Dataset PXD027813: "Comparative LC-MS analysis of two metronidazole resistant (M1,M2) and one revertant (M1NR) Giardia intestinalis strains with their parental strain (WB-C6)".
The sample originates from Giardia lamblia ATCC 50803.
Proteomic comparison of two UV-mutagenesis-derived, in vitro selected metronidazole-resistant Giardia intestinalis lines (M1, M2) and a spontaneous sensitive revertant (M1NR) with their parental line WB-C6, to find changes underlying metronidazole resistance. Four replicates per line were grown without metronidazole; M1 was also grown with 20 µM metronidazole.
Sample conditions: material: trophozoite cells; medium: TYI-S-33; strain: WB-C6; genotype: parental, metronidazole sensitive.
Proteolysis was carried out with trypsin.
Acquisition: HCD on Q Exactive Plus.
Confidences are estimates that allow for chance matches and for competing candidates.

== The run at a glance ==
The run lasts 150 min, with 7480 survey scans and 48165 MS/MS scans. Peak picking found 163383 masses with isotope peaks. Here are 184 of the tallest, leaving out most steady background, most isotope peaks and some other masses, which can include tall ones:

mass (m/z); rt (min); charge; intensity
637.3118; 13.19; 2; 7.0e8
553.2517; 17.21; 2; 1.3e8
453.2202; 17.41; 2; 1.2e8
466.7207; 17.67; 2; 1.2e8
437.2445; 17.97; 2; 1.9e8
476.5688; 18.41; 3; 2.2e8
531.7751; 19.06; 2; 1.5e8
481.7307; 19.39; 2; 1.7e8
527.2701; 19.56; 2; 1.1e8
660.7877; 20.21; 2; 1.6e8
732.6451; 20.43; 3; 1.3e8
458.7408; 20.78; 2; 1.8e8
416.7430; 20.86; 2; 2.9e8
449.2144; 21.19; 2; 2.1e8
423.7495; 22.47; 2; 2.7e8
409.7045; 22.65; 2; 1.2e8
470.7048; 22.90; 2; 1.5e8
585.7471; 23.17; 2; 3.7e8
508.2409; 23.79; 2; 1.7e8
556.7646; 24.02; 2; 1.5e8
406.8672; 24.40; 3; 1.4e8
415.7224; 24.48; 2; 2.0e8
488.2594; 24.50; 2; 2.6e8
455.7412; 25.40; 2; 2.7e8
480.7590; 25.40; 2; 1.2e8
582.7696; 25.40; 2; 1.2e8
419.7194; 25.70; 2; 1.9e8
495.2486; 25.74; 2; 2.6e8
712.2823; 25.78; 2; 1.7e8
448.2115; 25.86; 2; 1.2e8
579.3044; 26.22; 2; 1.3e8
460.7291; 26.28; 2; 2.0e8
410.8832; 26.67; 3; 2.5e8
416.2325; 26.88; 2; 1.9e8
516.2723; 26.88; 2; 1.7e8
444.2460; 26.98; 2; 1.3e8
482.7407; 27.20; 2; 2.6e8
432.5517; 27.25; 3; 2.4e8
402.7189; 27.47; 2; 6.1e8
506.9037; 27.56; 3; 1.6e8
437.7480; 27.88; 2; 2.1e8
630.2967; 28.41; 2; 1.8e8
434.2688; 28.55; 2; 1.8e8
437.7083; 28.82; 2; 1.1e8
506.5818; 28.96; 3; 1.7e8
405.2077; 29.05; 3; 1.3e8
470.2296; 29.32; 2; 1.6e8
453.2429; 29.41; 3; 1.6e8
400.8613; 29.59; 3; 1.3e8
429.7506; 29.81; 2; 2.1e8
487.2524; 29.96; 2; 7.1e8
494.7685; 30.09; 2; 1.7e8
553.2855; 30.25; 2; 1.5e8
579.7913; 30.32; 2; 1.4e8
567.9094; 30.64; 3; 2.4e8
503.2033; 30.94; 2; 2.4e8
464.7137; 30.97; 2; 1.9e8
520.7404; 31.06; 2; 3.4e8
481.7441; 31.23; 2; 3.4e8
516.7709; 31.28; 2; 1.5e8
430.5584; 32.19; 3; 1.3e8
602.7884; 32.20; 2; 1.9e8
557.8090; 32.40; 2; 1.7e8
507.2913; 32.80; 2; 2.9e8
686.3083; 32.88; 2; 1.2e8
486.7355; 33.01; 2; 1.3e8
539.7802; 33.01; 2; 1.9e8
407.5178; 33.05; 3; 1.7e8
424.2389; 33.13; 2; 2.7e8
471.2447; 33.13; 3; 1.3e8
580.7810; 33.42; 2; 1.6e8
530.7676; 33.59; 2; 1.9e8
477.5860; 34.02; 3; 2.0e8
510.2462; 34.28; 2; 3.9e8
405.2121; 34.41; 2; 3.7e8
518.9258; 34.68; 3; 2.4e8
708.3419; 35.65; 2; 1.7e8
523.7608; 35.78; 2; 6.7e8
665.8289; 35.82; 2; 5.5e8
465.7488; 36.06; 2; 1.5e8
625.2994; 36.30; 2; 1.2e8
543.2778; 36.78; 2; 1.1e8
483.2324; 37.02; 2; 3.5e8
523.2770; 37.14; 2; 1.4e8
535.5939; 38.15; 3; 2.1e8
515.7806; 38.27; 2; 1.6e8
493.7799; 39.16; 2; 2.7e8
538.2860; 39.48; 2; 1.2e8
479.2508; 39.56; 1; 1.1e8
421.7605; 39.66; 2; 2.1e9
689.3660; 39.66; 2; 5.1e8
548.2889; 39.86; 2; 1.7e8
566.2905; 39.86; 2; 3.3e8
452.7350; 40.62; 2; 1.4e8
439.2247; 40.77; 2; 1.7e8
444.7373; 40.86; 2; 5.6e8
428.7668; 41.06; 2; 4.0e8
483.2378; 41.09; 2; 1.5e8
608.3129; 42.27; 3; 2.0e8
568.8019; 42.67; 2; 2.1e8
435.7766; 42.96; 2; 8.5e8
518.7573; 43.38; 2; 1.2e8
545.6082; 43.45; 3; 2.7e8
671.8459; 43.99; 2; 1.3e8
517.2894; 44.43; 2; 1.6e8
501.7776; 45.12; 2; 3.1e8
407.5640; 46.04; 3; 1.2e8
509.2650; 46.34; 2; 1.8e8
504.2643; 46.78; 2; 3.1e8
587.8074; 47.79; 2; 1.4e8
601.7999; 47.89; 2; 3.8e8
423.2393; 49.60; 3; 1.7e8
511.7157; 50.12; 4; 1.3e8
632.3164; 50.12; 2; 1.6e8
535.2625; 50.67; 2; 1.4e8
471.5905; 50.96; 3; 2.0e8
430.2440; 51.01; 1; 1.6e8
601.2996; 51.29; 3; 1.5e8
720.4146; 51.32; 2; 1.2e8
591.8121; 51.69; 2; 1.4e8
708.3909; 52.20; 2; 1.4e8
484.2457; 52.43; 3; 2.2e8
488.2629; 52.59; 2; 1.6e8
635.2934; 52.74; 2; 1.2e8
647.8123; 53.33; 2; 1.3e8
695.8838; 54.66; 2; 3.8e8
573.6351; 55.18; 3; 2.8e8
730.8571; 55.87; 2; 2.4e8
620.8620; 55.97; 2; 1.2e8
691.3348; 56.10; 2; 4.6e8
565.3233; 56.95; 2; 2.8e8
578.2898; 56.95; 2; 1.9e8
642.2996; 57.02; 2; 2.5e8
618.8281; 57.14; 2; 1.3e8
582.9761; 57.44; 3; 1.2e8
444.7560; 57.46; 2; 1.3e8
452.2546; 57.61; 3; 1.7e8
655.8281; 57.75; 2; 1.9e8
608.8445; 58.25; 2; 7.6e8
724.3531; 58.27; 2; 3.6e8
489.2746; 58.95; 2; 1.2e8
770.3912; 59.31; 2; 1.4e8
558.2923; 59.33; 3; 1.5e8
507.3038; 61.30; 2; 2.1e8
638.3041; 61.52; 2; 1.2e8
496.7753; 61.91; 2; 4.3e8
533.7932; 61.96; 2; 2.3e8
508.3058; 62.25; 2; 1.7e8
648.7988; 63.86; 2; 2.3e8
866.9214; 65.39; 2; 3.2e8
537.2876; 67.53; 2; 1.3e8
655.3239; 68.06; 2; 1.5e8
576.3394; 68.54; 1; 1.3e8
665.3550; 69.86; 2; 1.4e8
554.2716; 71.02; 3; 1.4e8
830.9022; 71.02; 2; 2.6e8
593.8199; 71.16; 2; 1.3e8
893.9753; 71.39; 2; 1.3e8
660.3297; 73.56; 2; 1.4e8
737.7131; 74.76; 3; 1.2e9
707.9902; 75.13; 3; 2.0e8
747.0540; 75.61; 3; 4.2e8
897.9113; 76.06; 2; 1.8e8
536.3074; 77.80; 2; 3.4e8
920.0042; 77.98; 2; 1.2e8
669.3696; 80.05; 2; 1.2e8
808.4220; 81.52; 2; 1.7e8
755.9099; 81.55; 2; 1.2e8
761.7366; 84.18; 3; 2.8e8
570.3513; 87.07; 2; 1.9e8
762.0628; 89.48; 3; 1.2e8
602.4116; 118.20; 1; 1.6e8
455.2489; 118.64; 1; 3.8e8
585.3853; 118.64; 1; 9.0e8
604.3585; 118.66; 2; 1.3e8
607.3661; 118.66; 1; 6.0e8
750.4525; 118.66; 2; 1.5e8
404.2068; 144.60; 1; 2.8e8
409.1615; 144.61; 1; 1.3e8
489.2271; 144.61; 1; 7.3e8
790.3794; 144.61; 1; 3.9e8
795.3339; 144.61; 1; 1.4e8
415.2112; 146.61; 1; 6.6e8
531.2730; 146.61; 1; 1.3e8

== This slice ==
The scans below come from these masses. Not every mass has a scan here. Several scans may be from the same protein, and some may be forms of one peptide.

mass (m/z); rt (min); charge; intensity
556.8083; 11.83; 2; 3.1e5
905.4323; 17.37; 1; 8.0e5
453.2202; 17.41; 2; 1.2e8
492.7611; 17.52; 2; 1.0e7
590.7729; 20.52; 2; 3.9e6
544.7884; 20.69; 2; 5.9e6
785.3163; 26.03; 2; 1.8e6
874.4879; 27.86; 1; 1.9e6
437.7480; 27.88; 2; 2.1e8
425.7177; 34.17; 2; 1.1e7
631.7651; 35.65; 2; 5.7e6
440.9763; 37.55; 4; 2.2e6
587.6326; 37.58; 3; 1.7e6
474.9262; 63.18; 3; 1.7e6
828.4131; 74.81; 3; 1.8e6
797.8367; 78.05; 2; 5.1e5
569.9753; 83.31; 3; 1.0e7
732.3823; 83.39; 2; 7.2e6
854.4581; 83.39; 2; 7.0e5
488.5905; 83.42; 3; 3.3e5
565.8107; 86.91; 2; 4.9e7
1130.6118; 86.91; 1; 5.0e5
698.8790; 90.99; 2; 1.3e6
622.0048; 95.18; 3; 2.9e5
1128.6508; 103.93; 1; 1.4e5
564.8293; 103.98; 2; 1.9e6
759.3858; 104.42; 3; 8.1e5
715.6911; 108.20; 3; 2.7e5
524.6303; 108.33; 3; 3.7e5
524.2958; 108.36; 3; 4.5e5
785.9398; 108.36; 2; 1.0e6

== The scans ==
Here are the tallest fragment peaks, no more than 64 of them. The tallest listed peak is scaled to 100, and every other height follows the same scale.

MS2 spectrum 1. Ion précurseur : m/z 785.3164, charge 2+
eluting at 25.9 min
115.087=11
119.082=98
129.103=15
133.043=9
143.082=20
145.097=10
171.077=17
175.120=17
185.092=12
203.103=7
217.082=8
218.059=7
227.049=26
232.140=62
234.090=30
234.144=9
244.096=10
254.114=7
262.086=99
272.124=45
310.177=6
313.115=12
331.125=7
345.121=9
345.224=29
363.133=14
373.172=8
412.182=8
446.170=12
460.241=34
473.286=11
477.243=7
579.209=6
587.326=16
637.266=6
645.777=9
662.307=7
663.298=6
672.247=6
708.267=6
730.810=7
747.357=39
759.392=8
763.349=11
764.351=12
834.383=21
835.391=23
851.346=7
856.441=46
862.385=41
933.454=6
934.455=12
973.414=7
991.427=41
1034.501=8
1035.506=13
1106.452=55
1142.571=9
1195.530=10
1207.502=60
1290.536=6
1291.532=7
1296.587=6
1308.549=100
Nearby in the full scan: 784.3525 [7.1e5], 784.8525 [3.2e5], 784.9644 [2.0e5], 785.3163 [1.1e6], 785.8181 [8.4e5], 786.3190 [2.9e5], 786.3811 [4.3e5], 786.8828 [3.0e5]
Ranked matches:
* TC(+57.02)TTDEDC(+57.02)NQLGR	99%
From: High cysteine membrane protein (GL50803_006372, A8BT87)
Fragment ions:
* 1308.549 = y11
* 262.086 = b2
* 232.140 = y2
* 1207.502 = y10
* 1106.452 = y9
* 862.385 = y7
* 991.427 = y8
* 747.357 = y6
* 234.090 = a2
* 345.224 = y3
* 175.120 = y1
* 587.326 = y5
* 363.133 = b3
* 446.170 = b4-H2O
* 185.092 = int TT-H2O
* 473.286 = y4
* 345.121 = b3-H2O
* 133.043 = imm C(cam)
* 645.777 = y11-H2O++
* 217.082 = int TD
* 1291.532 = y11-NH3
* 973.414 = y8-H2O
* 203.103 = int TT
* 1290.536 = y11-H2O
* 579.209 = b5

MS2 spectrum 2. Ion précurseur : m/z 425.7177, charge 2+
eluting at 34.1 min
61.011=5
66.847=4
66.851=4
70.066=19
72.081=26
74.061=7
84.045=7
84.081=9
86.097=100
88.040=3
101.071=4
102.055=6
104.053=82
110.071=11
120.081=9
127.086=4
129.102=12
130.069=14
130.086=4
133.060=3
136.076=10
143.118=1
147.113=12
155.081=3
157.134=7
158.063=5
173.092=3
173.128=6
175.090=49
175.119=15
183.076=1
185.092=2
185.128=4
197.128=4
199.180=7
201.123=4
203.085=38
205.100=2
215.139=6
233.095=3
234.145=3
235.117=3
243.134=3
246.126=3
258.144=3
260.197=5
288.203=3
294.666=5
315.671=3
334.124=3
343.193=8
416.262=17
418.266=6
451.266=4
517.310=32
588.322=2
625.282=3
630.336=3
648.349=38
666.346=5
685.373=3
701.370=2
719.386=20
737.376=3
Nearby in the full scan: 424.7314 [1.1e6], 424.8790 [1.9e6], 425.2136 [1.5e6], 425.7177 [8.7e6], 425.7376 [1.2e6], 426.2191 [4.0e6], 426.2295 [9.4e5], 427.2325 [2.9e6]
Ranked matches:
* MAMTGAIR	99%
From: Fructose-bisphosphate aldolase (fba, A8B2U2)
Fragment ions:
* 86.097 = imm L/I
* 104.053 = imm M
* 175.090 = a2
* 648.349 = y6
* 203.085 = b2
* 517.310 = y5
* 719.386 = y7
* 416.262 = y4
* 175.119 = y1
* 74.061 = imm T
* 157.134 = int AI-CO
* 185.128 = int AI
* 334.124 = b3
* 630.336 = y6-H2O
* 315.671 = y6-H2O++
* 288.203 = y2
* 233.095 = int MT
* 205.100 = int MT-CO
* 701.370 = y7-H2O

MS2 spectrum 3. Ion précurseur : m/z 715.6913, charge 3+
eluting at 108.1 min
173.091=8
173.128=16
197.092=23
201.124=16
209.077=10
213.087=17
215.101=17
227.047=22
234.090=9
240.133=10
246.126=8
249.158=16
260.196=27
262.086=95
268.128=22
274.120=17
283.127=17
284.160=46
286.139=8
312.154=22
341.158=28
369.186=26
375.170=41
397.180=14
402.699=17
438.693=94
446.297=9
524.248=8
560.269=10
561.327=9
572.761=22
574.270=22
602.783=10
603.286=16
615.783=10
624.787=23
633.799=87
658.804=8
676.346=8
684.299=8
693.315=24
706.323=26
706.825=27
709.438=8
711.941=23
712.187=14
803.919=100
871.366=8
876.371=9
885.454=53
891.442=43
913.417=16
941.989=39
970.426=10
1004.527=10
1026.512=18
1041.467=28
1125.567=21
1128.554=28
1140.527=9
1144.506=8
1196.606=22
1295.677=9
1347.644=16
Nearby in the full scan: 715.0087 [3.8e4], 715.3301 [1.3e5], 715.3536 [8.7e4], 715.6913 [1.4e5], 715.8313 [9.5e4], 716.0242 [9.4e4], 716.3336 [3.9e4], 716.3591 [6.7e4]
Ranked matches: unidentified

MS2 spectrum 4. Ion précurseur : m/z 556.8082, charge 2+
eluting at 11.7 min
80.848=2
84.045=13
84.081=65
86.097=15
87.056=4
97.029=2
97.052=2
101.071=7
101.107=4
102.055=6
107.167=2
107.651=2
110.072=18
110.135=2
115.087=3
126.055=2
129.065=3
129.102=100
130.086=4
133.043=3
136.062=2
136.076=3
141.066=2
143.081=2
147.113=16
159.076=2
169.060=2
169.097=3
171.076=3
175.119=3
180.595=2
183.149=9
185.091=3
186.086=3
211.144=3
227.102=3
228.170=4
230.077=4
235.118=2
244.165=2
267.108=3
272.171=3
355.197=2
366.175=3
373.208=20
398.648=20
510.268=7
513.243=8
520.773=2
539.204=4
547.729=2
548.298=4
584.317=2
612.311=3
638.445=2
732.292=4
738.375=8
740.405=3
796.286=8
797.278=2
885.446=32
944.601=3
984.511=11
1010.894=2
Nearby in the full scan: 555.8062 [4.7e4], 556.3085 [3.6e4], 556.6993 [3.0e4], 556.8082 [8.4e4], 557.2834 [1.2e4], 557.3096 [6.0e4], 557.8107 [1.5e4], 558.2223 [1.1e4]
Ranked matches:
* KVFVEHPEK	99%
From: Fructose-bisphosphate aldolase (fba, A8B2U2)
Fragment ions:
* 129.102 = y1-H2O
* 84.081 = imm K-NH3
* 885.446 = y7
* 373.208 = y3
* 110.072 = imm H
* 147.113 = y1
* 84.045 = imm E-H2O
* 984.511 = y8
* 513.243 = int FVEH
* 738.375 = y6
* 510.268 = y4
* 102.055 = imm E
* 548.298 = precursor-NH3++
* 228.170 = b2
* 130.086 = y1-NH3
* 101.107 = a1
* 740.405 = b6
* 211.144 = b2-NH3
* 366.175 = int VEH
* 355.197 = y3-H2O

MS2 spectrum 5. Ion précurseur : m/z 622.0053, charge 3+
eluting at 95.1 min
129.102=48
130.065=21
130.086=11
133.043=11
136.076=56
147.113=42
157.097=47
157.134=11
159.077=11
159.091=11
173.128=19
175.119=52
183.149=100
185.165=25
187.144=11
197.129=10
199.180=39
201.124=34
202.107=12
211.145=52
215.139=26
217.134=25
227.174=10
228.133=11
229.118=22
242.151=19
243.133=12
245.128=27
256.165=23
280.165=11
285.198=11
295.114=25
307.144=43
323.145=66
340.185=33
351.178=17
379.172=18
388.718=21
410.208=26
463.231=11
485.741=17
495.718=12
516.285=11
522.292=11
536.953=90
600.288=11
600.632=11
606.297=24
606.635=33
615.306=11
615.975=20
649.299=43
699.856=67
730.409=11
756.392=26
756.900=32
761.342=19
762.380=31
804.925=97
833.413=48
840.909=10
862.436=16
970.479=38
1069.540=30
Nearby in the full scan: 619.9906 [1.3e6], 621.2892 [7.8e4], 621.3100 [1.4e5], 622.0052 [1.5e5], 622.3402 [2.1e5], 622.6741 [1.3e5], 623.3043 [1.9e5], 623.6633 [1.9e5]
Ranked matches:
* VGVPIESIVHAIGEGVC(+57.02)K	99%
From: Fructose-bisphosphate aldolase (fba, A8B2U2)
Fragment ions:
* 804.925 = y15++
* 536.953 = y15+++
* 699.856 = y13++
* 833.413 = y8
* 129.102 = a2
* 157.097 = b2
* 307.144 = y2
* 649.299 = y6
* 147.113 = y1
* 970.479 = y9
* 340.185 = int PIE
* 756.900 = y14++ M+1
* 762.380 = y7
* 1069.540 = y10
* 756.392 = y14++
* 256.165 = b3
* 242.151 = int AIG
* 485.741 = y9++
* 463.231 = y4
* 133.043 = imm C(cam)
* 130.086 = y1-NH3

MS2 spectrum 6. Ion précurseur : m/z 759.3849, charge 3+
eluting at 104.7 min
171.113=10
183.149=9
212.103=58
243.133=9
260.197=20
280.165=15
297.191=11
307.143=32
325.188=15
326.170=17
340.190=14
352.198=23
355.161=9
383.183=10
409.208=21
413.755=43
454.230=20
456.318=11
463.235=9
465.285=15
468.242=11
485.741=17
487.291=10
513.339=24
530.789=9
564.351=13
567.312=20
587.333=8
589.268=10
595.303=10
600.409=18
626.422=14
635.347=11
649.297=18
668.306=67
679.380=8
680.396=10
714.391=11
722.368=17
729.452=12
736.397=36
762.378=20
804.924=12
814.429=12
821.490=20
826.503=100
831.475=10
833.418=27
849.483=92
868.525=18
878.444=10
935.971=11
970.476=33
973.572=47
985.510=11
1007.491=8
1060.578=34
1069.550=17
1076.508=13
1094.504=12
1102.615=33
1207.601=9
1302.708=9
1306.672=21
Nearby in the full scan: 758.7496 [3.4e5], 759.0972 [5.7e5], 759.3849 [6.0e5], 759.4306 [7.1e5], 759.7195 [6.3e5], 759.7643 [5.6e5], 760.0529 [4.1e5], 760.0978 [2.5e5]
Relative to scan 5, the neutral mass is about 412.14 Da heavier. Shared peaks include that scan's y4, y6, y7, y8, y9, y9++, y10 and y15++. Shifted by that mass: that scan's b3 to 668.306 (b7 here).
Ranked matches:
* M(+15.99)PD(-18.01)AVGVPIESIVHAIGEGVC(+57.02)K	80%
From: Fructose-bisphosphate aldolase (fba, A8B2U2), if the peptide is right
Fragment ions:
* 668.306 = b7
* 970.476 = y9
* 307.143 = y2
* 833.418 = y8
* 1306.672 = b13
* 762.378 = y7
* 649.297 = y6
* 1069.550 = y10
* 485.741 = y9++
* 722.368 = b14++
* 340.190 = int PIE
* 1076.508 = b11-H2O
* 814.429 = b16++
* 804.924 = y15++
* 935.971 = b19++
* 985.510 = b20++
* 878.444 = b9
* 1207.601 = b12
* 463.235 = y4
* 1007.491 = b10

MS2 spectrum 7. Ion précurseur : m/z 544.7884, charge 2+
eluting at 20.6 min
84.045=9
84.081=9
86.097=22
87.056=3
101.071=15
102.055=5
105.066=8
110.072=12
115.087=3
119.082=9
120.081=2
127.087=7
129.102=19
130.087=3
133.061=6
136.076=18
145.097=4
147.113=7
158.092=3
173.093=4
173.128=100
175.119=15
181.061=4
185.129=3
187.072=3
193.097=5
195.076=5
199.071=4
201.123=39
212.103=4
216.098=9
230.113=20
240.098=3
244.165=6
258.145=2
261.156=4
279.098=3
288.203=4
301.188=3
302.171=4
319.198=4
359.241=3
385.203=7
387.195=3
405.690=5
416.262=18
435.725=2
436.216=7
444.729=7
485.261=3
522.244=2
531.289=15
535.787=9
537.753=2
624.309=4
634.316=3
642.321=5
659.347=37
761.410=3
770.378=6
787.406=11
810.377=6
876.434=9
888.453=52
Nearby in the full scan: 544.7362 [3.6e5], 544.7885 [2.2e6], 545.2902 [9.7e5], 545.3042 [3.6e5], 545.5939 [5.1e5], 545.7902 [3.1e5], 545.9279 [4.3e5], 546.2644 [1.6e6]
Ranked matches:
* TVTQQDGALR	99%
From: Dipeptidyl peptidase 3 (GL50803_0033689, A8B3Q8)
Fragment ions:
* 173.128 = a2
* 888.453 = y8
* 201.123 = b2
* 659.347 = y6
* 86.097 = imm L/I
* 230.113 = int TQ
* 416.262 = y4
* 531.289 = y5
* 175.119 = y1
* 101.071 = imm Q
* 787.406 = y7
* 84.045 = imm Q-NH3
* 535.787 = precursor-H2O++
* 444.729 = y8++
* 385.203 = y7-H2O++
* 436.216 = y8-NH3++
* 770.378 = y7-NH3
* 642.321 = y6-NH3
* 212.103 = int TQ-H2O
* 288.203 = y2
* 302.171 = b3
* 185.129 = int AL
* 485.261 = y9-H2O++
* 158.092 = y1-NH3
* 359.241 = y3
* 435.725 = y8-H2O++

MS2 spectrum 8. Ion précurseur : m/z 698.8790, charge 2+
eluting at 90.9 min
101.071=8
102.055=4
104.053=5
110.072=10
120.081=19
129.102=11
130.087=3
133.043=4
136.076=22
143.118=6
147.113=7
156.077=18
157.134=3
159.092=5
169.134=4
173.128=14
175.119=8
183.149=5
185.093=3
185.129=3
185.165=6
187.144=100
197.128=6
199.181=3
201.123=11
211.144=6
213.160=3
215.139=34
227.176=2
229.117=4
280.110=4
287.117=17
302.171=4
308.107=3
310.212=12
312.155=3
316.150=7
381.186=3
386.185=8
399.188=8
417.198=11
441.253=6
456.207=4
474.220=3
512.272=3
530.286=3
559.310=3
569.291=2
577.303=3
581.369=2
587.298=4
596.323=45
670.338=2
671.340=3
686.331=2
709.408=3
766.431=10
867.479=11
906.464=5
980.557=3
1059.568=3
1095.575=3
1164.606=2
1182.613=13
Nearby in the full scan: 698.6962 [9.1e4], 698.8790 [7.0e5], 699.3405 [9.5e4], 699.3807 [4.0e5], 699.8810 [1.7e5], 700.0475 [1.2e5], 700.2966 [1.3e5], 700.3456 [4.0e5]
Ranked matches:
* TISDLTGIPLVMH	99%
From: Fructose-bisphosphate aldolase (fba, A8B2U2)
Fragment ions:
* 187.144 = a2
* 596.323 = y5
* 215.139 = b2
* 156.077 = y1
* 287.117 = y2
* 173.128 = int IS-CO
* 1182.613 = y11
* 310.212 = int PLV
* 867.479 = y8
* 417.198 = b4
* 201.123 = int IS
* 110.072 = imm H
* 766.431 = y7
* 399.188 = b4-H2O
* 386.185 = y3
* 316.150 = int ISD
* 185.165 = int LV-CO
* 211.144 = int IP
* 441.253 = int PLVM
* 197.128 = b2-H2O
* 104.053 = imm M
* 183.149 = int IP-CO
* 229.117 = int DL
* 302.171 = b3
* 1095.575 = y10
* 512.272 = b5-H2O
* 709.408 = y6
* 980.557 = y9
* 213.160 = int LV
* 530.286 = b5
* 670.338 = b7-H2O
* 1164.606 = y11-H2O

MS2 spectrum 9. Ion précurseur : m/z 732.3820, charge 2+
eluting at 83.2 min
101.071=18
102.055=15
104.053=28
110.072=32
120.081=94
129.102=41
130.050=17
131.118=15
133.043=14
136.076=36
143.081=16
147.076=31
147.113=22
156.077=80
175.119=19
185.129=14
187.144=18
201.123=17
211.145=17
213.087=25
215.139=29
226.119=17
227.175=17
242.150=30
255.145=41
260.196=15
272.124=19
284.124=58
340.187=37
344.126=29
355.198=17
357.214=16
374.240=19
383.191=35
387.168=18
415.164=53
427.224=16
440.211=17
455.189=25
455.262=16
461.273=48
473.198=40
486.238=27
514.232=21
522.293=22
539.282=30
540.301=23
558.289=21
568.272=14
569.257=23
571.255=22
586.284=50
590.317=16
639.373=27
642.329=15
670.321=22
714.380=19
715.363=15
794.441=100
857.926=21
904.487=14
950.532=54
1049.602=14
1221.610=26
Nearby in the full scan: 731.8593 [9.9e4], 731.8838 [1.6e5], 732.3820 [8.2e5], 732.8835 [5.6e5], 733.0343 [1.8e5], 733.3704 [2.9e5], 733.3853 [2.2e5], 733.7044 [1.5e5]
Ranked matches:
* MPDAVGVPIESIVH	99%
From: Fructose-bisphosphate aldolase (fba, A8B2U2)
Fragment ions:
* 794.441 = y7
* 156.077 = y1
* 284.124 = int PDA
* 950.532 = y9
* 415.164 = b4
* 255.145 = y2
* 340.187 = int PIE
* 383.191 = int PDAV
* 110.072 = imm H
* 539.282 = int PDAVGV
* 344.126 = b3
* 104.053 = imm M
* 486.238 = a5
* 639.373 = int PIESIV
* 540.301 = int PIESI
* 670.321 = b7
* 571.255 = b6
* 514.232 = b5
* 387.168 = a4
* 440.211 = int PDAVG
* 455.262 = y4
* 642.329 = a7
* 102.055 = imm E
* 1049.602 = y10

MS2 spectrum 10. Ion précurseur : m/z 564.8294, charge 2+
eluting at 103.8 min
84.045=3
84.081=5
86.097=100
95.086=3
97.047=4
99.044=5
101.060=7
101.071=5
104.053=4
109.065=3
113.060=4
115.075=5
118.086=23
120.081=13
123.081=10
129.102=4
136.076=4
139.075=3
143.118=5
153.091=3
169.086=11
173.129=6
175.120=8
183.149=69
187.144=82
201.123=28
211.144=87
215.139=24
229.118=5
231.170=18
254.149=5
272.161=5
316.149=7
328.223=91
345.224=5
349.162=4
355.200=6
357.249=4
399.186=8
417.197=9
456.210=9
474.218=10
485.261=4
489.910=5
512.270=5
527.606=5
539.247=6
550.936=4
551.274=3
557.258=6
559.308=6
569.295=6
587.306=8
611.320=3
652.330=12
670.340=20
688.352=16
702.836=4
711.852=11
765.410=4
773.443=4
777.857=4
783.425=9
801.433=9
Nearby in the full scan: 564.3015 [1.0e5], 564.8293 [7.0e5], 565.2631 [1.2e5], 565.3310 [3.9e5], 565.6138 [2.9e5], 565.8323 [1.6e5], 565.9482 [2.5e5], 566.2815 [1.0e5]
Compared with scan 8, this peptide measures about 268.10 Da lighter. The peaks in common include that scan's b2 and b4. Shifted by that mass: that scan's y3 to 118.086 (y1 here), y5 to 328.223 (y3 here).
Ranked matches:
* TISDLTGIPLV	98%
From: Fructose-bisphosphate aldolase (fba, A8B2U2)
Fragment ions:
* 86.097 = imm L/I
* 328.223 = y3
* 211.144 = int IP
* 187.144 = a2
* 183.149 = int IP-CO
* 201.123 = int IS
* 215.139 = b2
* 118.086 = y1
* 670.340 = b7-H2O
* 231.170 = y2
* 688.352 = b7
* 417.197 = b4
* 783.425 = b8-H2O
* 801.433 = b8
* 399.186 = b4-H2O
* 316.149 = int ISD
* 173.129 = int IS-CO
* 512.270 = b5-H2O
* 254.149 = int LTG-H2O
* 229.118 = int DL
* 272.161 = int LTG
* 773.443 = a8

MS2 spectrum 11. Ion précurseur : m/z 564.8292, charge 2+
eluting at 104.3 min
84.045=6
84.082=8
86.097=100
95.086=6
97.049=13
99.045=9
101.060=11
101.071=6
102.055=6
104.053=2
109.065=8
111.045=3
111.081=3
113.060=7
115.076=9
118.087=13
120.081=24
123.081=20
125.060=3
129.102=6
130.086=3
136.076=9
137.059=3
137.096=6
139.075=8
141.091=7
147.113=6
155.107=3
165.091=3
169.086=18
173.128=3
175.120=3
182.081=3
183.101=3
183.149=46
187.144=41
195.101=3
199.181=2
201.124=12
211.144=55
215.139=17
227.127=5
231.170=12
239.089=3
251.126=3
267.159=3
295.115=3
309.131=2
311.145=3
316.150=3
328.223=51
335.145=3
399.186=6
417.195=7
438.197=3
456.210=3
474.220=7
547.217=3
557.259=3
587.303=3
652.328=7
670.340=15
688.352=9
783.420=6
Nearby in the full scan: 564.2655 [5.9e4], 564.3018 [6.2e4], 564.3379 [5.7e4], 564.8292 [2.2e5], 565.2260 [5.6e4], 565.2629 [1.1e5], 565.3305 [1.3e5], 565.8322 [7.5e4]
The same precursor as scan 10. The peaks in common include scan 10's b2, b4, b7, y1, y2 and y3.
Ranked matches:
* TISDLTGIPLV	98%
From: Fructose-bisphosphate aldolase (fba, A8B2U2)
Fragment ions:
* 86.097 = imm L/I
* 211.144 = int IP
* 328.223 = y3
* 183.149 = int IP-CO
* 187.144 = a2
* 215.139 = b2
* 670.340 = b7-H2O
* 118.087 = y1
* 231.170 = y2
* 201.124 = int IS
* 688.352 = b7
* 417.195 = b4
* 783.420 = b8-H2O
* 399.186 = b4-H2O
* 173.128 = int IS-CO
* 316.150 = int ISD

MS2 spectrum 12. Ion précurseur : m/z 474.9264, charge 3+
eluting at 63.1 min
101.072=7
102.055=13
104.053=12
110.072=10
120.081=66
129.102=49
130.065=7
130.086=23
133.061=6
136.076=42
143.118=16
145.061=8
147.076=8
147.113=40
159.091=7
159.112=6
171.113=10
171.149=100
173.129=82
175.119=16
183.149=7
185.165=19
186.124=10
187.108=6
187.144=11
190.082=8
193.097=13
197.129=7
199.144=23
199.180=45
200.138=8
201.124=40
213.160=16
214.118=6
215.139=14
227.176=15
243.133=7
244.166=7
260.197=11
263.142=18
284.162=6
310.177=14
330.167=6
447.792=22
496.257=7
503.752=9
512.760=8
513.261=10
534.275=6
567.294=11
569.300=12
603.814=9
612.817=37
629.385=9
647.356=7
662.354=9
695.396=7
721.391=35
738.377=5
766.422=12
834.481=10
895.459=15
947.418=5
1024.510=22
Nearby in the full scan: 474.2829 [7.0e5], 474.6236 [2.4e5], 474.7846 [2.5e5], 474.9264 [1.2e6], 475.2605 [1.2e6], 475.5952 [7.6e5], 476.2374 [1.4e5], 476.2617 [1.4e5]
Ranked matches:
* VVSLEEAKAWYK	99%
From: Fructose-bisphosphate aldolase (fba, A8B2U2)
Fragment ions:
* 171.149 = a2
* 129.102 = y1-H2O
* 136.076 = imm Y
* 147.113 = y1
* 612.817 = y10++
* 199.144 = b2
* 130.086 = y1-NH3
* 1024.510 = y8
* 895.459 = y7
* 310.177 = y2
* 102.055 = imm E
* 766.422 = y6
* 569.300 = y9++
* 567.294 = y4
* 513.261 = y8++ M+1
* 503.752 = y8-H2O++
* 603.814 = y10-H2O++
* 662.354 = y11++
* 512.760 = y8++
* 147.076 = y2-NH3++
* 496.257 = y3
* 159.091 = imm W
* 695.396 = y5
* 330.167 = int SLE

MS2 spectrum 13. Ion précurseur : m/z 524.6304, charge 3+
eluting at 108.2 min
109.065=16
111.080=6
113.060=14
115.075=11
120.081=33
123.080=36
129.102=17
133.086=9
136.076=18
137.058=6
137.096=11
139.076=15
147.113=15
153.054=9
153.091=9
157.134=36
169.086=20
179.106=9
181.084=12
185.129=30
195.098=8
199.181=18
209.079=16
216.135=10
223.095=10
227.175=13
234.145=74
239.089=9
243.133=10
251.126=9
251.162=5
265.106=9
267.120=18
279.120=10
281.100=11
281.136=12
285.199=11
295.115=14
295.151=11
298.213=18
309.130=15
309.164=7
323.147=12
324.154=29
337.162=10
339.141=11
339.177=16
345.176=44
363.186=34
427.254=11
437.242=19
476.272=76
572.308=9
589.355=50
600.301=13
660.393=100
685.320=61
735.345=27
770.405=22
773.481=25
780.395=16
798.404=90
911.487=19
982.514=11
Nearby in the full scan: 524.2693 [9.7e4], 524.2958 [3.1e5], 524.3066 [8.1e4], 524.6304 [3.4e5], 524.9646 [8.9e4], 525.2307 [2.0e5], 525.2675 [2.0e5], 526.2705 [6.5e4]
Ranked matches:
* YPTPPELLAIIESK selected as M+1	99%
From: Rdx family protein (GL50803_008394, A0A644F1W7)
Fragment ions:
* 660.393 = y6
* 798.404 = b7
* 476.272 = y4
* 234.145 = y2
* 685.320 = b6
* 589.355 = y5
* 345.176 = y3-H2O
* 157.134 = int LA-CO
* 363.186 = y3
* 185.129 = int LA
* 324.154 = int PPE
* 773.481 = y7
* 770.405 = a7
* 911.487 = b8
* 437.242 = int PPEL
* 136.076 = imm Y
* 298.213 = int LLA
* 199.181 = int LL-CO
* 129.102 = y1-H2O
* 780.395 = b7-H2O
* 109.065 = y2-NH3++
* 147.113 = y1
* 227.175 = int LL
* 427.254 = int ELLA
* 243.133 = int EL
* 216.135 = y2-H2O

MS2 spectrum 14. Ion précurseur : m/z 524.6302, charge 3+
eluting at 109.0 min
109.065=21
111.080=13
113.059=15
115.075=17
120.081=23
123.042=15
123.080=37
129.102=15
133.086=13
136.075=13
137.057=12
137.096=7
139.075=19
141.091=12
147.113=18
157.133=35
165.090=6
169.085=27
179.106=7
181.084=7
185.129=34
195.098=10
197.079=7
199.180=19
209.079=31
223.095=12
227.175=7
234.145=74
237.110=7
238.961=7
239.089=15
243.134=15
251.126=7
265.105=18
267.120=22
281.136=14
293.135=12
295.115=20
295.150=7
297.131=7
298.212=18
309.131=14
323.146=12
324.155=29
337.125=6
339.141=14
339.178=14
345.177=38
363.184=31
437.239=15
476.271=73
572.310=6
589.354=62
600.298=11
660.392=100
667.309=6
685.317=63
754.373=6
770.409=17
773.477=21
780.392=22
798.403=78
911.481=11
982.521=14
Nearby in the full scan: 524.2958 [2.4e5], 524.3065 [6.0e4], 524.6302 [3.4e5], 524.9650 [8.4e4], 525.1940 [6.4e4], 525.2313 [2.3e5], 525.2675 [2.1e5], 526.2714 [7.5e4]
Ranked matches:
* YPTPPELLAIIESK selected as M+1	99%
From: Rdx family protein (GL50803_008394, A0A644F1W7)
Fragment ions:
* 660.392 = y6
* 798.403 = b7
* 234.145 = y2
* 476.271 = y4
* 685.317 = b6
* 589.354 = y5
* 345.177 = y3-H2O
* 157.133 = int LA-CO
* 185.129 = int LA
* 363.184 = y3
* 324.155 = int PPE
* 780.392 = b7-H2O
* 773.477 = y7
* 199.180 = int LL-CO
* 298.212 = int LLA
* 147.113 = y1
* 770.409 = a7
* 129.102 = y1-H2O
* 243.134 = int EL
* 437.239 = int PPEL
* 982.521 = b9
* 136.075 = imm Y
* 911.481 = b8
* 227.175 = int LL
* 667.309 = b6-H2O

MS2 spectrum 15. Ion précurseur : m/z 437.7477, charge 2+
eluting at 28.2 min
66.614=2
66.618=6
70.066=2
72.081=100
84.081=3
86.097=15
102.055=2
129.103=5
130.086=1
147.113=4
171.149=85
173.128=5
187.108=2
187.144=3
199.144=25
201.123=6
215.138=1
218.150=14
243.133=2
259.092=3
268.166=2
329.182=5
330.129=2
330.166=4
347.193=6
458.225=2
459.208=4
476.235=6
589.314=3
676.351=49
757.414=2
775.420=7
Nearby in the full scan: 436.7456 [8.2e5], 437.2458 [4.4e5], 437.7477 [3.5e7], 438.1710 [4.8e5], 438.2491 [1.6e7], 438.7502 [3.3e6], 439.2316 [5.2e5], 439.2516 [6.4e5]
Compared with scan 12, the neutral mass is about 548.28 Da lighter. Recurring here: scan 12's b2 and y1. Shifted by that mass: that scan's y6 to 218.150 (y2 here), y8 to 476.235 (y4 here).
Ranked matches:
* VVSLEEAK	99%
From: Fructose-bisphosphate aldolase (fba, A8B2U2)
Fragment ions:
* 72.081 = imm V
* 171.149 = a2
* 676.351 = y6
* 199.144 = b2
* 86.097 = imm L/I
* 218.150 = y2
* 775.420 = y7
* 476.235 = y4
* 347.193 = y3
* 201.123 = y2-NH3
* 129.103 = y1-H2O
* 329.182 = y3-H2O
* 459.208 = y4-NH3
* 147.113 = y1
* 330.166 = y3-NH3
* 589.314 = y5
* 259.092 = int EE
* 84.081 = imm K-NH3
* 330.129 = int EEA
* 187.108 = int VS
* 458.225 = y4-H2O
* 102.055 = imm E
* 243.133 = int LE
* 268.166 = b3-H2O
* 757.414 = y7-H2O
* 130.086 = y1-NH3
* 215.138 = int LE-CO

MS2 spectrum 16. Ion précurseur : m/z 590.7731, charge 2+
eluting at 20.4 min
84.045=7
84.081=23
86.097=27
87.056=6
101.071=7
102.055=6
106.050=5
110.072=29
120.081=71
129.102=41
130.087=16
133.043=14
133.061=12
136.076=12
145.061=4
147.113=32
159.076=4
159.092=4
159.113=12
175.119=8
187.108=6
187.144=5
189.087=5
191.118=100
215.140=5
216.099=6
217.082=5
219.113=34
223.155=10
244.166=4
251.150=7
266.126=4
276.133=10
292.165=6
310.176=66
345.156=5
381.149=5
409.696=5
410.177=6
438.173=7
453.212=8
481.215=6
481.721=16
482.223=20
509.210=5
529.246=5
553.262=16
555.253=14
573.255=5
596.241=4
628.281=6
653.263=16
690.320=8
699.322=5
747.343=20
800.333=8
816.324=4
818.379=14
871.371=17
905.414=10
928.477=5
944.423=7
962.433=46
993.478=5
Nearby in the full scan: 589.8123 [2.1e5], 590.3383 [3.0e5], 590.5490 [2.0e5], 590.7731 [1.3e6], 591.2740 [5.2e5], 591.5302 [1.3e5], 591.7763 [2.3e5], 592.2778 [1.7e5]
Ranked matches:
* AFGSAGHAGDYK	99%
From: Fructose-bisphosphate aldolase (fba, A8B2U2)
Fragment ions:
* 191.118 = a2
* 120.081 = imm F
* 310.176 = y2
* 962.433 = y10
* 129.102 = y1-H2O
* 219.113 = b2
* 147.113 = y1
* 110.072 = imm H
* 84.081 = imm K-NH3
* 747.343 = y7
* 482.223 = y4
* 871.371 = b10
* 481.721 = y10++
* 553.262 = y5
* 130.087 = y1-NH3
* 555.253 = y11++
* 818.379 = y8
* 136.076 = imm Y
* 276.133 = b3
* 905.414 = y9
* 453.212 = y9++
* 690.320 = y6
* 944.423 = y10-H2O
* 628.281 = b7
* 292.165 = y2-H2O
* 216.099 = int GSA
* 345.156 = b4-H2O
* 381.149 = int HAGD
* 409.696 = y8++
* 699.322 = b8
* 159.076 = int SA
* 145.061 = int GS
* 266.126 = int AGH

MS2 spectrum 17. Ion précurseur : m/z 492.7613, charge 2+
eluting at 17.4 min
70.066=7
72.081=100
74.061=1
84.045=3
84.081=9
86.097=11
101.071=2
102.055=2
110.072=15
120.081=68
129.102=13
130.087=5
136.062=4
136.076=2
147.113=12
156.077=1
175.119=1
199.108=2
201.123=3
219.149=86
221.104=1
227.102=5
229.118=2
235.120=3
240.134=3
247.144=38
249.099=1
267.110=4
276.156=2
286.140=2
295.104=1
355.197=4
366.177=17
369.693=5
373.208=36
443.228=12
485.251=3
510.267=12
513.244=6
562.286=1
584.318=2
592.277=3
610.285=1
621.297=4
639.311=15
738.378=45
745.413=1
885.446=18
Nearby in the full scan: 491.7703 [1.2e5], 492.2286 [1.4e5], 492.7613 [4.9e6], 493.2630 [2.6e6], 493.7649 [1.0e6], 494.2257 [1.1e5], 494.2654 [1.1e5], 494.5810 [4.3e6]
Against scan 4, the neutral mass is about 128.09 Da lighter. The peaks in common include that scan's y1, y3, y4, y6 and y7.
Ranked matches:
* VFVEHPEK	99%
From: Fructose-bisphosphate aldolase (fba, A8B2U2)
Fragment ions:
* 72.081 = imm V
* 219.149 = a2
* 120.081 = imm F
* 738.378 = y6
* 247.144 = b2
* 373.208 = y3
* 885.446 = y7
* 366.177 = int VEH
* 110.072 = imm H
* 639.311 = y5
* 129.102 = y1-H2O
* 443.228 = y7++
* 510.267 = y4
* 147.113 = y1
* 84.081 = imm K-NH3
* 70.066 = imm P
* 513.244 = int FVEH
* 369.693 = y6++
* 130.087 = y1-NH3
* 227.102 = int PE
* 267.110 = int EH
* 621.297 = y5-H2O
* 355.197 = y3-H2O
* 84.045 = imm E-H2O
* 235.120 = int HP
* 201.123 = int VE-CO
* 102.055 = imm E
* 229.118 = int VE
* 276.156 = y2
* 199.108 = int PE-CO
* 249.099 = int EH-H2O

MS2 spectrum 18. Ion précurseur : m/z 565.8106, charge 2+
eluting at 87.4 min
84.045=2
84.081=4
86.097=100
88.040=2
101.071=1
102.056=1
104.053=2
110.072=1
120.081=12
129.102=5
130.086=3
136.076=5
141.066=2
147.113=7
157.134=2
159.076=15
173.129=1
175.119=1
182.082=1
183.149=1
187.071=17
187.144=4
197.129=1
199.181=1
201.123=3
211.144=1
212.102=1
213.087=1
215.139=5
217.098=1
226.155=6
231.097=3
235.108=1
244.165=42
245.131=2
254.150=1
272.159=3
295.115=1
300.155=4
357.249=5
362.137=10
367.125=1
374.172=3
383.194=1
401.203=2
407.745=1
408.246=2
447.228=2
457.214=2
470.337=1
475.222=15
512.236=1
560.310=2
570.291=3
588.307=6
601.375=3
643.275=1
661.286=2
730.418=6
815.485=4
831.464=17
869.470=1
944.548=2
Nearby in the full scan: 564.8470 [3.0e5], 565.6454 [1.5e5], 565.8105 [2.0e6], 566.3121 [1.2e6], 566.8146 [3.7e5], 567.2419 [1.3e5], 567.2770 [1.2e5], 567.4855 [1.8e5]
Ranked matches:
* DAITEMLIPK	99%
From: Fructose-bisphosphate aldolase (fba, A8B2U2)
Fragment ions:
* 86.097 = imm L/I
* 244.165 = y2
* 831.464 = y7
* 187.071 = b2
* 475.222 = int ITEM
* 159.076 = a2
* 362.137 = int TEM
* 147.113 = y1
* 730.418 = y6
* 226.155 = y2-H2O
* 129.102 = y1-H2O
* 357.249 = y3
* 215.139 = int IT
* 300.155 = b3
* 84.081 = imm K-NH3
* 187.144 = int IT-CO
* 231.097 = int TE
* 374.172 = int EML
* 601.375 = y5
* 272.159 = a3
* 130.086 = y1-NH3
* 944.548 = y8
* 661.286 = b6
* 84.045 = imm E-H2O
* 88.040 = a1
* 401.203 = b4
* 104.053 = imm M
* 245.131 = int ML
* 197.129 = int IT-H2O
* 512.236 = b5-H2O
* 383.194 = b4-H2O
* 102.056 = imm E
* 643.275 = b6-H2O
* 183.149 = int IP-CO
* 211.144 = int IP
* 213.087 = int TE-H2O
* 470.337 = y4

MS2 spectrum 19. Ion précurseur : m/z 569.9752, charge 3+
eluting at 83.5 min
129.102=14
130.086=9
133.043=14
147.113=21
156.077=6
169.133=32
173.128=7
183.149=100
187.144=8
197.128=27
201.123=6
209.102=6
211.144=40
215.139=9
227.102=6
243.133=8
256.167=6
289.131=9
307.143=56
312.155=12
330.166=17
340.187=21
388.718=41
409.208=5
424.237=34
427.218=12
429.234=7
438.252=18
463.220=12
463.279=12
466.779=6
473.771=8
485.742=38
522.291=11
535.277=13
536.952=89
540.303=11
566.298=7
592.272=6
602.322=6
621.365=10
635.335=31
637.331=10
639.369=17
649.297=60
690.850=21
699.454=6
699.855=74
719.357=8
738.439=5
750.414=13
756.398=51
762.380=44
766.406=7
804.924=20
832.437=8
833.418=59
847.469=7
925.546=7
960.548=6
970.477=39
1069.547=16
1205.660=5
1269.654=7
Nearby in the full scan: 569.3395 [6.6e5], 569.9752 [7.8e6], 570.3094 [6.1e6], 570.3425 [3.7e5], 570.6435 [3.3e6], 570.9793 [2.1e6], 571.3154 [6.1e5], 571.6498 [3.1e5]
Against scan 5, the neutral mass is about 156.09 Da lighter. Recurring here: that scan's y8, y9, y9++, y10, y13++, y14++, y15++ and y15+++.
Ranked matches:
* VPIESIVHAIGEGVC(+57.02)K	99%
From: Fructose-bisphosphate aldolase (fba, A8B2U2)
Fragment ions:
* 183.149 = int PI-CO
* 536.952 = y15+++
* 699.855 = y13++
* 649.297 = y6
* 833.418 = y8
* 307.143 = y2
* 756.398 = y14++
* 762.380 = y7
* 211.144 = int PI
* 970.477 = y9
* 485.742 = y9++
* 169.133 = a2
* 635.335 = y12++
* 197.128 = b2
* 690.850 = y13-H2O++
* 340.187 = int PIE
* 147.113 = y1
* 804.924 = y15++
* 438.252 = b8++
* 330.166 = int IES
* 639.369 = b6
* 1069.547 = y10
* 133.043 = imm C(cam)
* 129.102 = y1-H2O
* 535.277 = y10++
* 312.155 = int IES-H2O
* 427.218 = int PIES
* 540.303 = int PIESI
* 621.365 = b6-H2O
* 289.131 = y2-H2O
* 215.139 = int IE-CO
* 130.086 = y1-NH3
* 473.771 = b9++
* 243.133 = int IE
* 173.128 = int SI-CO
* 429.234 = int ESIV
* 1269.654 = y12
* 201.123 = int SI
* 592.272 = y5
* 209.102 = int HA
* 738.439 = b7

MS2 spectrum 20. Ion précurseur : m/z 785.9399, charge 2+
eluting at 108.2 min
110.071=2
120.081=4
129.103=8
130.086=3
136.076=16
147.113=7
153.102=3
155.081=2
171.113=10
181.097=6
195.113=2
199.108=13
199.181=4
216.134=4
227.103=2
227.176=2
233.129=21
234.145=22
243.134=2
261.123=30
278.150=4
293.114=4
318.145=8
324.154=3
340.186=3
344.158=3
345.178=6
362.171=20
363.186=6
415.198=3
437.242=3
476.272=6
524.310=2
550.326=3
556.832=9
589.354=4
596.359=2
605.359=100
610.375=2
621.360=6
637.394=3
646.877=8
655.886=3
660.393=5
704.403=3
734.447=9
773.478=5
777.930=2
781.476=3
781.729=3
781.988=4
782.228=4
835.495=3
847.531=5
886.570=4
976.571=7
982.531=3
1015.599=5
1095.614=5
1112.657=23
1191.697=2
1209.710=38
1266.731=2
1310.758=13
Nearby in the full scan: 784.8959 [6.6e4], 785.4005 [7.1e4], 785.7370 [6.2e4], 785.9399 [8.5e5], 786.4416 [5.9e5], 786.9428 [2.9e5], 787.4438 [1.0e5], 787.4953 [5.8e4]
Ranked matches:
* YPTPPELLAIIESK	99%
From: Rdx family protein (GL50803_008394, A0A644F1W7)
Fragment ions:
* 605.359 = y11++
* 1209.710 = y11
* 261.123 = b2
* 1112.657 = y10
* 234.145 = y2
* 233.129 = a2
* 362.171 = b3
* 136.076 = imm Y
* 1310.758 = y12
* 199.108 = int PT
* 171.113 = int PT-CO
* 556.832 = y10++
* 646.877 = y12-H2O++
* 129.103 = y1-H2O
* 147.113 = y1
* 345.178 = y3-H2O
* 363.186 = y3
* 181.097 = int PT-H2O
* 621.360 = int PPELLA
* 476.272 = y4
* 660.393 = y6
* 773.478 = y7
* 1095.614 = b10
* 1015.599 = y9
* 216.134 = y2-H2O
* 886.570 = y8
* 589.354 = y5
* 199.181 = int LL-CO
* 344.158 = b3-H2O
* 982.531 = b9
* 704.403 = y13++
* 324.154 = int PPE
* 130.086 = y1-NH3
* 550.326 = int PPELL
* 437.242 = int PPEL
* 655.886 = y12++
* 637.394 = int PELLAI
* 340.186 = int PEL
* 227.103 = int PE
* 227.176 = int LL
* 195.113 = int PP
* 524.310 = int PELLA
* 596.359 = y11-H2O++
* 1191.697 = y11-H2O
* 243.134 = int EL

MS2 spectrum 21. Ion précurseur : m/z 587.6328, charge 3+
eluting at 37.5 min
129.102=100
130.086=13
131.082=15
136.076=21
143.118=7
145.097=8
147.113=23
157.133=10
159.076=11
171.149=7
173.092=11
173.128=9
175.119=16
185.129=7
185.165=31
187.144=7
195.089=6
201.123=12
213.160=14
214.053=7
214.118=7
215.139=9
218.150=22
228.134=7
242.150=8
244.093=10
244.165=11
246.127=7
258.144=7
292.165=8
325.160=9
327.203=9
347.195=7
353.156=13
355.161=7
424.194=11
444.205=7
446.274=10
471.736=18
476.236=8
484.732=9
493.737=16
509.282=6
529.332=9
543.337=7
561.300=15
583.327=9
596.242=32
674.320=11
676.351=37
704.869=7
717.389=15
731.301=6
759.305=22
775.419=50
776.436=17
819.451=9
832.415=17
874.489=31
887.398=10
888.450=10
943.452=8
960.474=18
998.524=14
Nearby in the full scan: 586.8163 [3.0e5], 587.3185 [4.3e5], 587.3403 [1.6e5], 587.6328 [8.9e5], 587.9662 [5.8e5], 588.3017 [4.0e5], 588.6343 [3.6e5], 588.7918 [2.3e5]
Compared with scan 15, this peptide measures about 886.40 Da heavier. The peaks in common include scan 15's y1, y2, y3, y4, y6 and y7.
Ranked matches:
* SAGHAGDYKVVSLEEAK	99%
From: Fructose-bisphosphate aldolase (fba, A8B2U2)
Fragment ions:
* 129.102 = y1-H2O
* 775.419 = y7
* 676.351 = y6
* 596.242 = b7
* 874.489 = y8
* 147.113 = y1
* 759.305 = b8
* 218.150 = y2
* 136.076 = imm Y
* 493.737 = b10++
* 131.082 = a2
* 130.086 = y1-NH3
* 353.156 = b4
* 201.123 = y2-NH3
* 159.076 = b2
* 424.194 = b5
* 244.093 = int AGD
* 887.398 = b9
* 484.732 = b10-H2O++
* 583.327 = y10++
* 325.160 = a4
* 476.236 = y4
* 292.165 = int YK
* 444.205 = b9++
* 704.869 = y13++
* 347.195 = y3
* 195.089 = int GH

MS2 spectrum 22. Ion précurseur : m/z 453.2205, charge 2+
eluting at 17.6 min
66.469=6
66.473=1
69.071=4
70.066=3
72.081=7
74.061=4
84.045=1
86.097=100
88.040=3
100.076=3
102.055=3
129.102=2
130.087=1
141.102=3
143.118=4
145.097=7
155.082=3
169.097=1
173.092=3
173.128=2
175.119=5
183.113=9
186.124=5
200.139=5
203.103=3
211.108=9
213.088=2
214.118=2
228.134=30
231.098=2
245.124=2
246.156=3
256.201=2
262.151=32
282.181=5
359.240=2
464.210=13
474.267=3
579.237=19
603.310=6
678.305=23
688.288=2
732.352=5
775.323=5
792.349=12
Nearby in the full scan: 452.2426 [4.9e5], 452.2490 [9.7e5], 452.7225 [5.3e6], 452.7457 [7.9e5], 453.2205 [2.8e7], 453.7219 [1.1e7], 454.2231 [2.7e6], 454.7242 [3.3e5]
Ranked matches:
* INVDSDSR	99%
From: Fructose-bisphosphate aldolase (fba, A8B2U2)
Fragment ions:
* 86.097 = imm L/I
* 262.151 = y2
* 228.134 = b2
* 678.305 = y6
* 579.237 = y5
* 464.210 = y4
* 792.349 = y7
* 211.108 = b2-NH3
* 72.081 = imm V
* 186.124 = int NV-CO
* 175.119 = y1
* 775.323 = y7-NH3
* 200.139 = a2
* 88.040 = imm D
* 245.124 = y2-NH3
* 214.118 = int NV

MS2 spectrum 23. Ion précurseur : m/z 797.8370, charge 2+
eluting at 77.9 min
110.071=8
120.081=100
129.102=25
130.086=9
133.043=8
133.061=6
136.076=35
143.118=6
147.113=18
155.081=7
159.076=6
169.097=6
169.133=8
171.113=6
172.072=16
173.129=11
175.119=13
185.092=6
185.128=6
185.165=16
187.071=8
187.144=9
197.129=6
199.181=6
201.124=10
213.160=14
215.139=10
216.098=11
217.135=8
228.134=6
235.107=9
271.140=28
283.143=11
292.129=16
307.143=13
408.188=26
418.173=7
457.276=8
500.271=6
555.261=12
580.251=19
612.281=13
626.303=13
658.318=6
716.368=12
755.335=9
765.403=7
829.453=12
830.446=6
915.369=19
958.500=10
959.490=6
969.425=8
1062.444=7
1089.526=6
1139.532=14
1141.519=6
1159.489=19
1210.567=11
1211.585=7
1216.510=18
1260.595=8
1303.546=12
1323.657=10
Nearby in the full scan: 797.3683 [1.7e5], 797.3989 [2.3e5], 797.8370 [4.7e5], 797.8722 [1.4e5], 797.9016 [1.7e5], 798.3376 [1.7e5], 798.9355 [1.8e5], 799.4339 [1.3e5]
Ranked matches:
* SGFSGPFC(+57.02)EAFTC(+57.02)K	99%
From: High cysteine membrane protein (GL50803_006372, A8BT87)
Fragment ions:
* 120.081 = imm F
* 408.188 = y3
* 129.102 = y1-H2O
* 580.251 = y9++
* 1159.489 = y9
* 915.369 = y7
* 147.113 = y1
* 1216.510 = y10
* 292.129 = b3
* 307.143 = y2
* 626.303 = y5
* 555.261 = y4
* 1303.546 = y11
* 130.086 = y1-NH3
* 755.335 = y6
* 133.043 = imm C(cam)
* 1062.444 = y8
* 418.173 = b5-H2O

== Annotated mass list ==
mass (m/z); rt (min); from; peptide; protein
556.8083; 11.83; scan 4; KVFVEHPEK; fba
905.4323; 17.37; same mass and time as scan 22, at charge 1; INVDSDSR; fba
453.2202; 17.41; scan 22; INVDSDSR; fba
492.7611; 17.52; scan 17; VFVEHPEK; fba
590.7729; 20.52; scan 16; AFGSAGHAGDYK; fba
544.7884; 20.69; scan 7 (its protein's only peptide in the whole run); TVTQQDGALR; Dipeptidyl peptidase 3 (A8B3Q8) (rests on one peptide)
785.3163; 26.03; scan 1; TC(+57.02)TTDEDC(+57.02)NQLGR; High cysteine membrane protein (A8BT87)
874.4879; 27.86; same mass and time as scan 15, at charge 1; VVSLEEAK; fba
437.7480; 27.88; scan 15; VVSLEEAK; fba
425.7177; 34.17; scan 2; MAMTGAIR; fba
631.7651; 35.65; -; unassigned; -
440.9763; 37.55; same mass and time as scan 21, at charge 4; SAGHAGDYKVVSLEEAK; fba
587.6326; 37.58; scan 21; SAGHAGDYKVVSLEEAK; fba
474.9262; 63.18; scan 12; VVSLEEAKAWYK; fba
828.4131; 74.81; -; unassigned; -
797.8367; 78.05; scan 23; SGFSGPFC(+57.02)EAFTC(+57.02)K; High cysteine membrane protein (A8BT87)
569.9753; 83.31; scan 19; VPIESIVHAIGEGVC(+57.02)K; fba
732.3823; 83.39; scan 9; MPDAVGVPIESIVH; fba
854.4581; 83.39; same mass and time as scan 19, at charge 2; VPIESIVHAIGEGVC(+57.02)K; fba
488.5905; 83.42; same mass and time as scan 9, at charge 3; MPDAVGVPIESIVH; fba
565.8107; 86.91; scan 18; DAITEMLIPK; fba
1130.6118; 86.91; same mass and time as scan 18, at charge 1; DAITEMLIPK; fba
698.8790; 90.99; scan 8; TISDLTGIPLVMH; fba
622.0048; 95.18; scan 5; VGVPIESIVHAIGEGVC(+57.02)K; fba
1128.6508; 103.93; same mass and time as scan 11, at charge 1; TISDLTGIPLV; fba
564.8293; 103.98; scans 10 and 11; TISDLTGIPLV; fba
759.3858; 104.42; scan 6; M(+15.99)PD(-18.01)AVGVPIESIVHAIGEGVC(+57.02)K (uncertain); fba, if the peptide is right
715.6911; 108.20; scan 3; unassigned; -
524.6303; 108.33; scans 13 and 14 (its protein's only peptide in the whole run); YPTPPELLAIIESK selected as M+1; Rdx family protein (A0A644F1W7) (rests on one peptide)
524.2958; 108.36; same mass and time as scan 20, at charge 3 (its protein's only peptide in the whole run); YPTPPELLAIIESK; Rdx family protein (A0A644F1W7) (rests on one peptide)
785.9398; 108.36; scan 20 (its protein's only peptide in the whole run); YPTPPELLAIIESK; Rdx family protein (A0A644F1W7) (rests on one peptide)

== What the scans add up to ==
- Scans 1 and 23: 2 peptides of High cysteine membrane protein (GL50803_006372, A8BT87). These scans cover residues 18-30 and 89-102 of its 533 residues.
- Scans 2, 4, 5, 8, 9, 10, 11, 12, 15, 16, 17, 18, 19, 21 and 22: 14 peptides of Fructose-bisphosphate aldolase (fba, A8B2U2). These scans cover residues 198-210, 230-276, 288-297 and 300-323 of its 323 residues. Scan 6 may belong here too.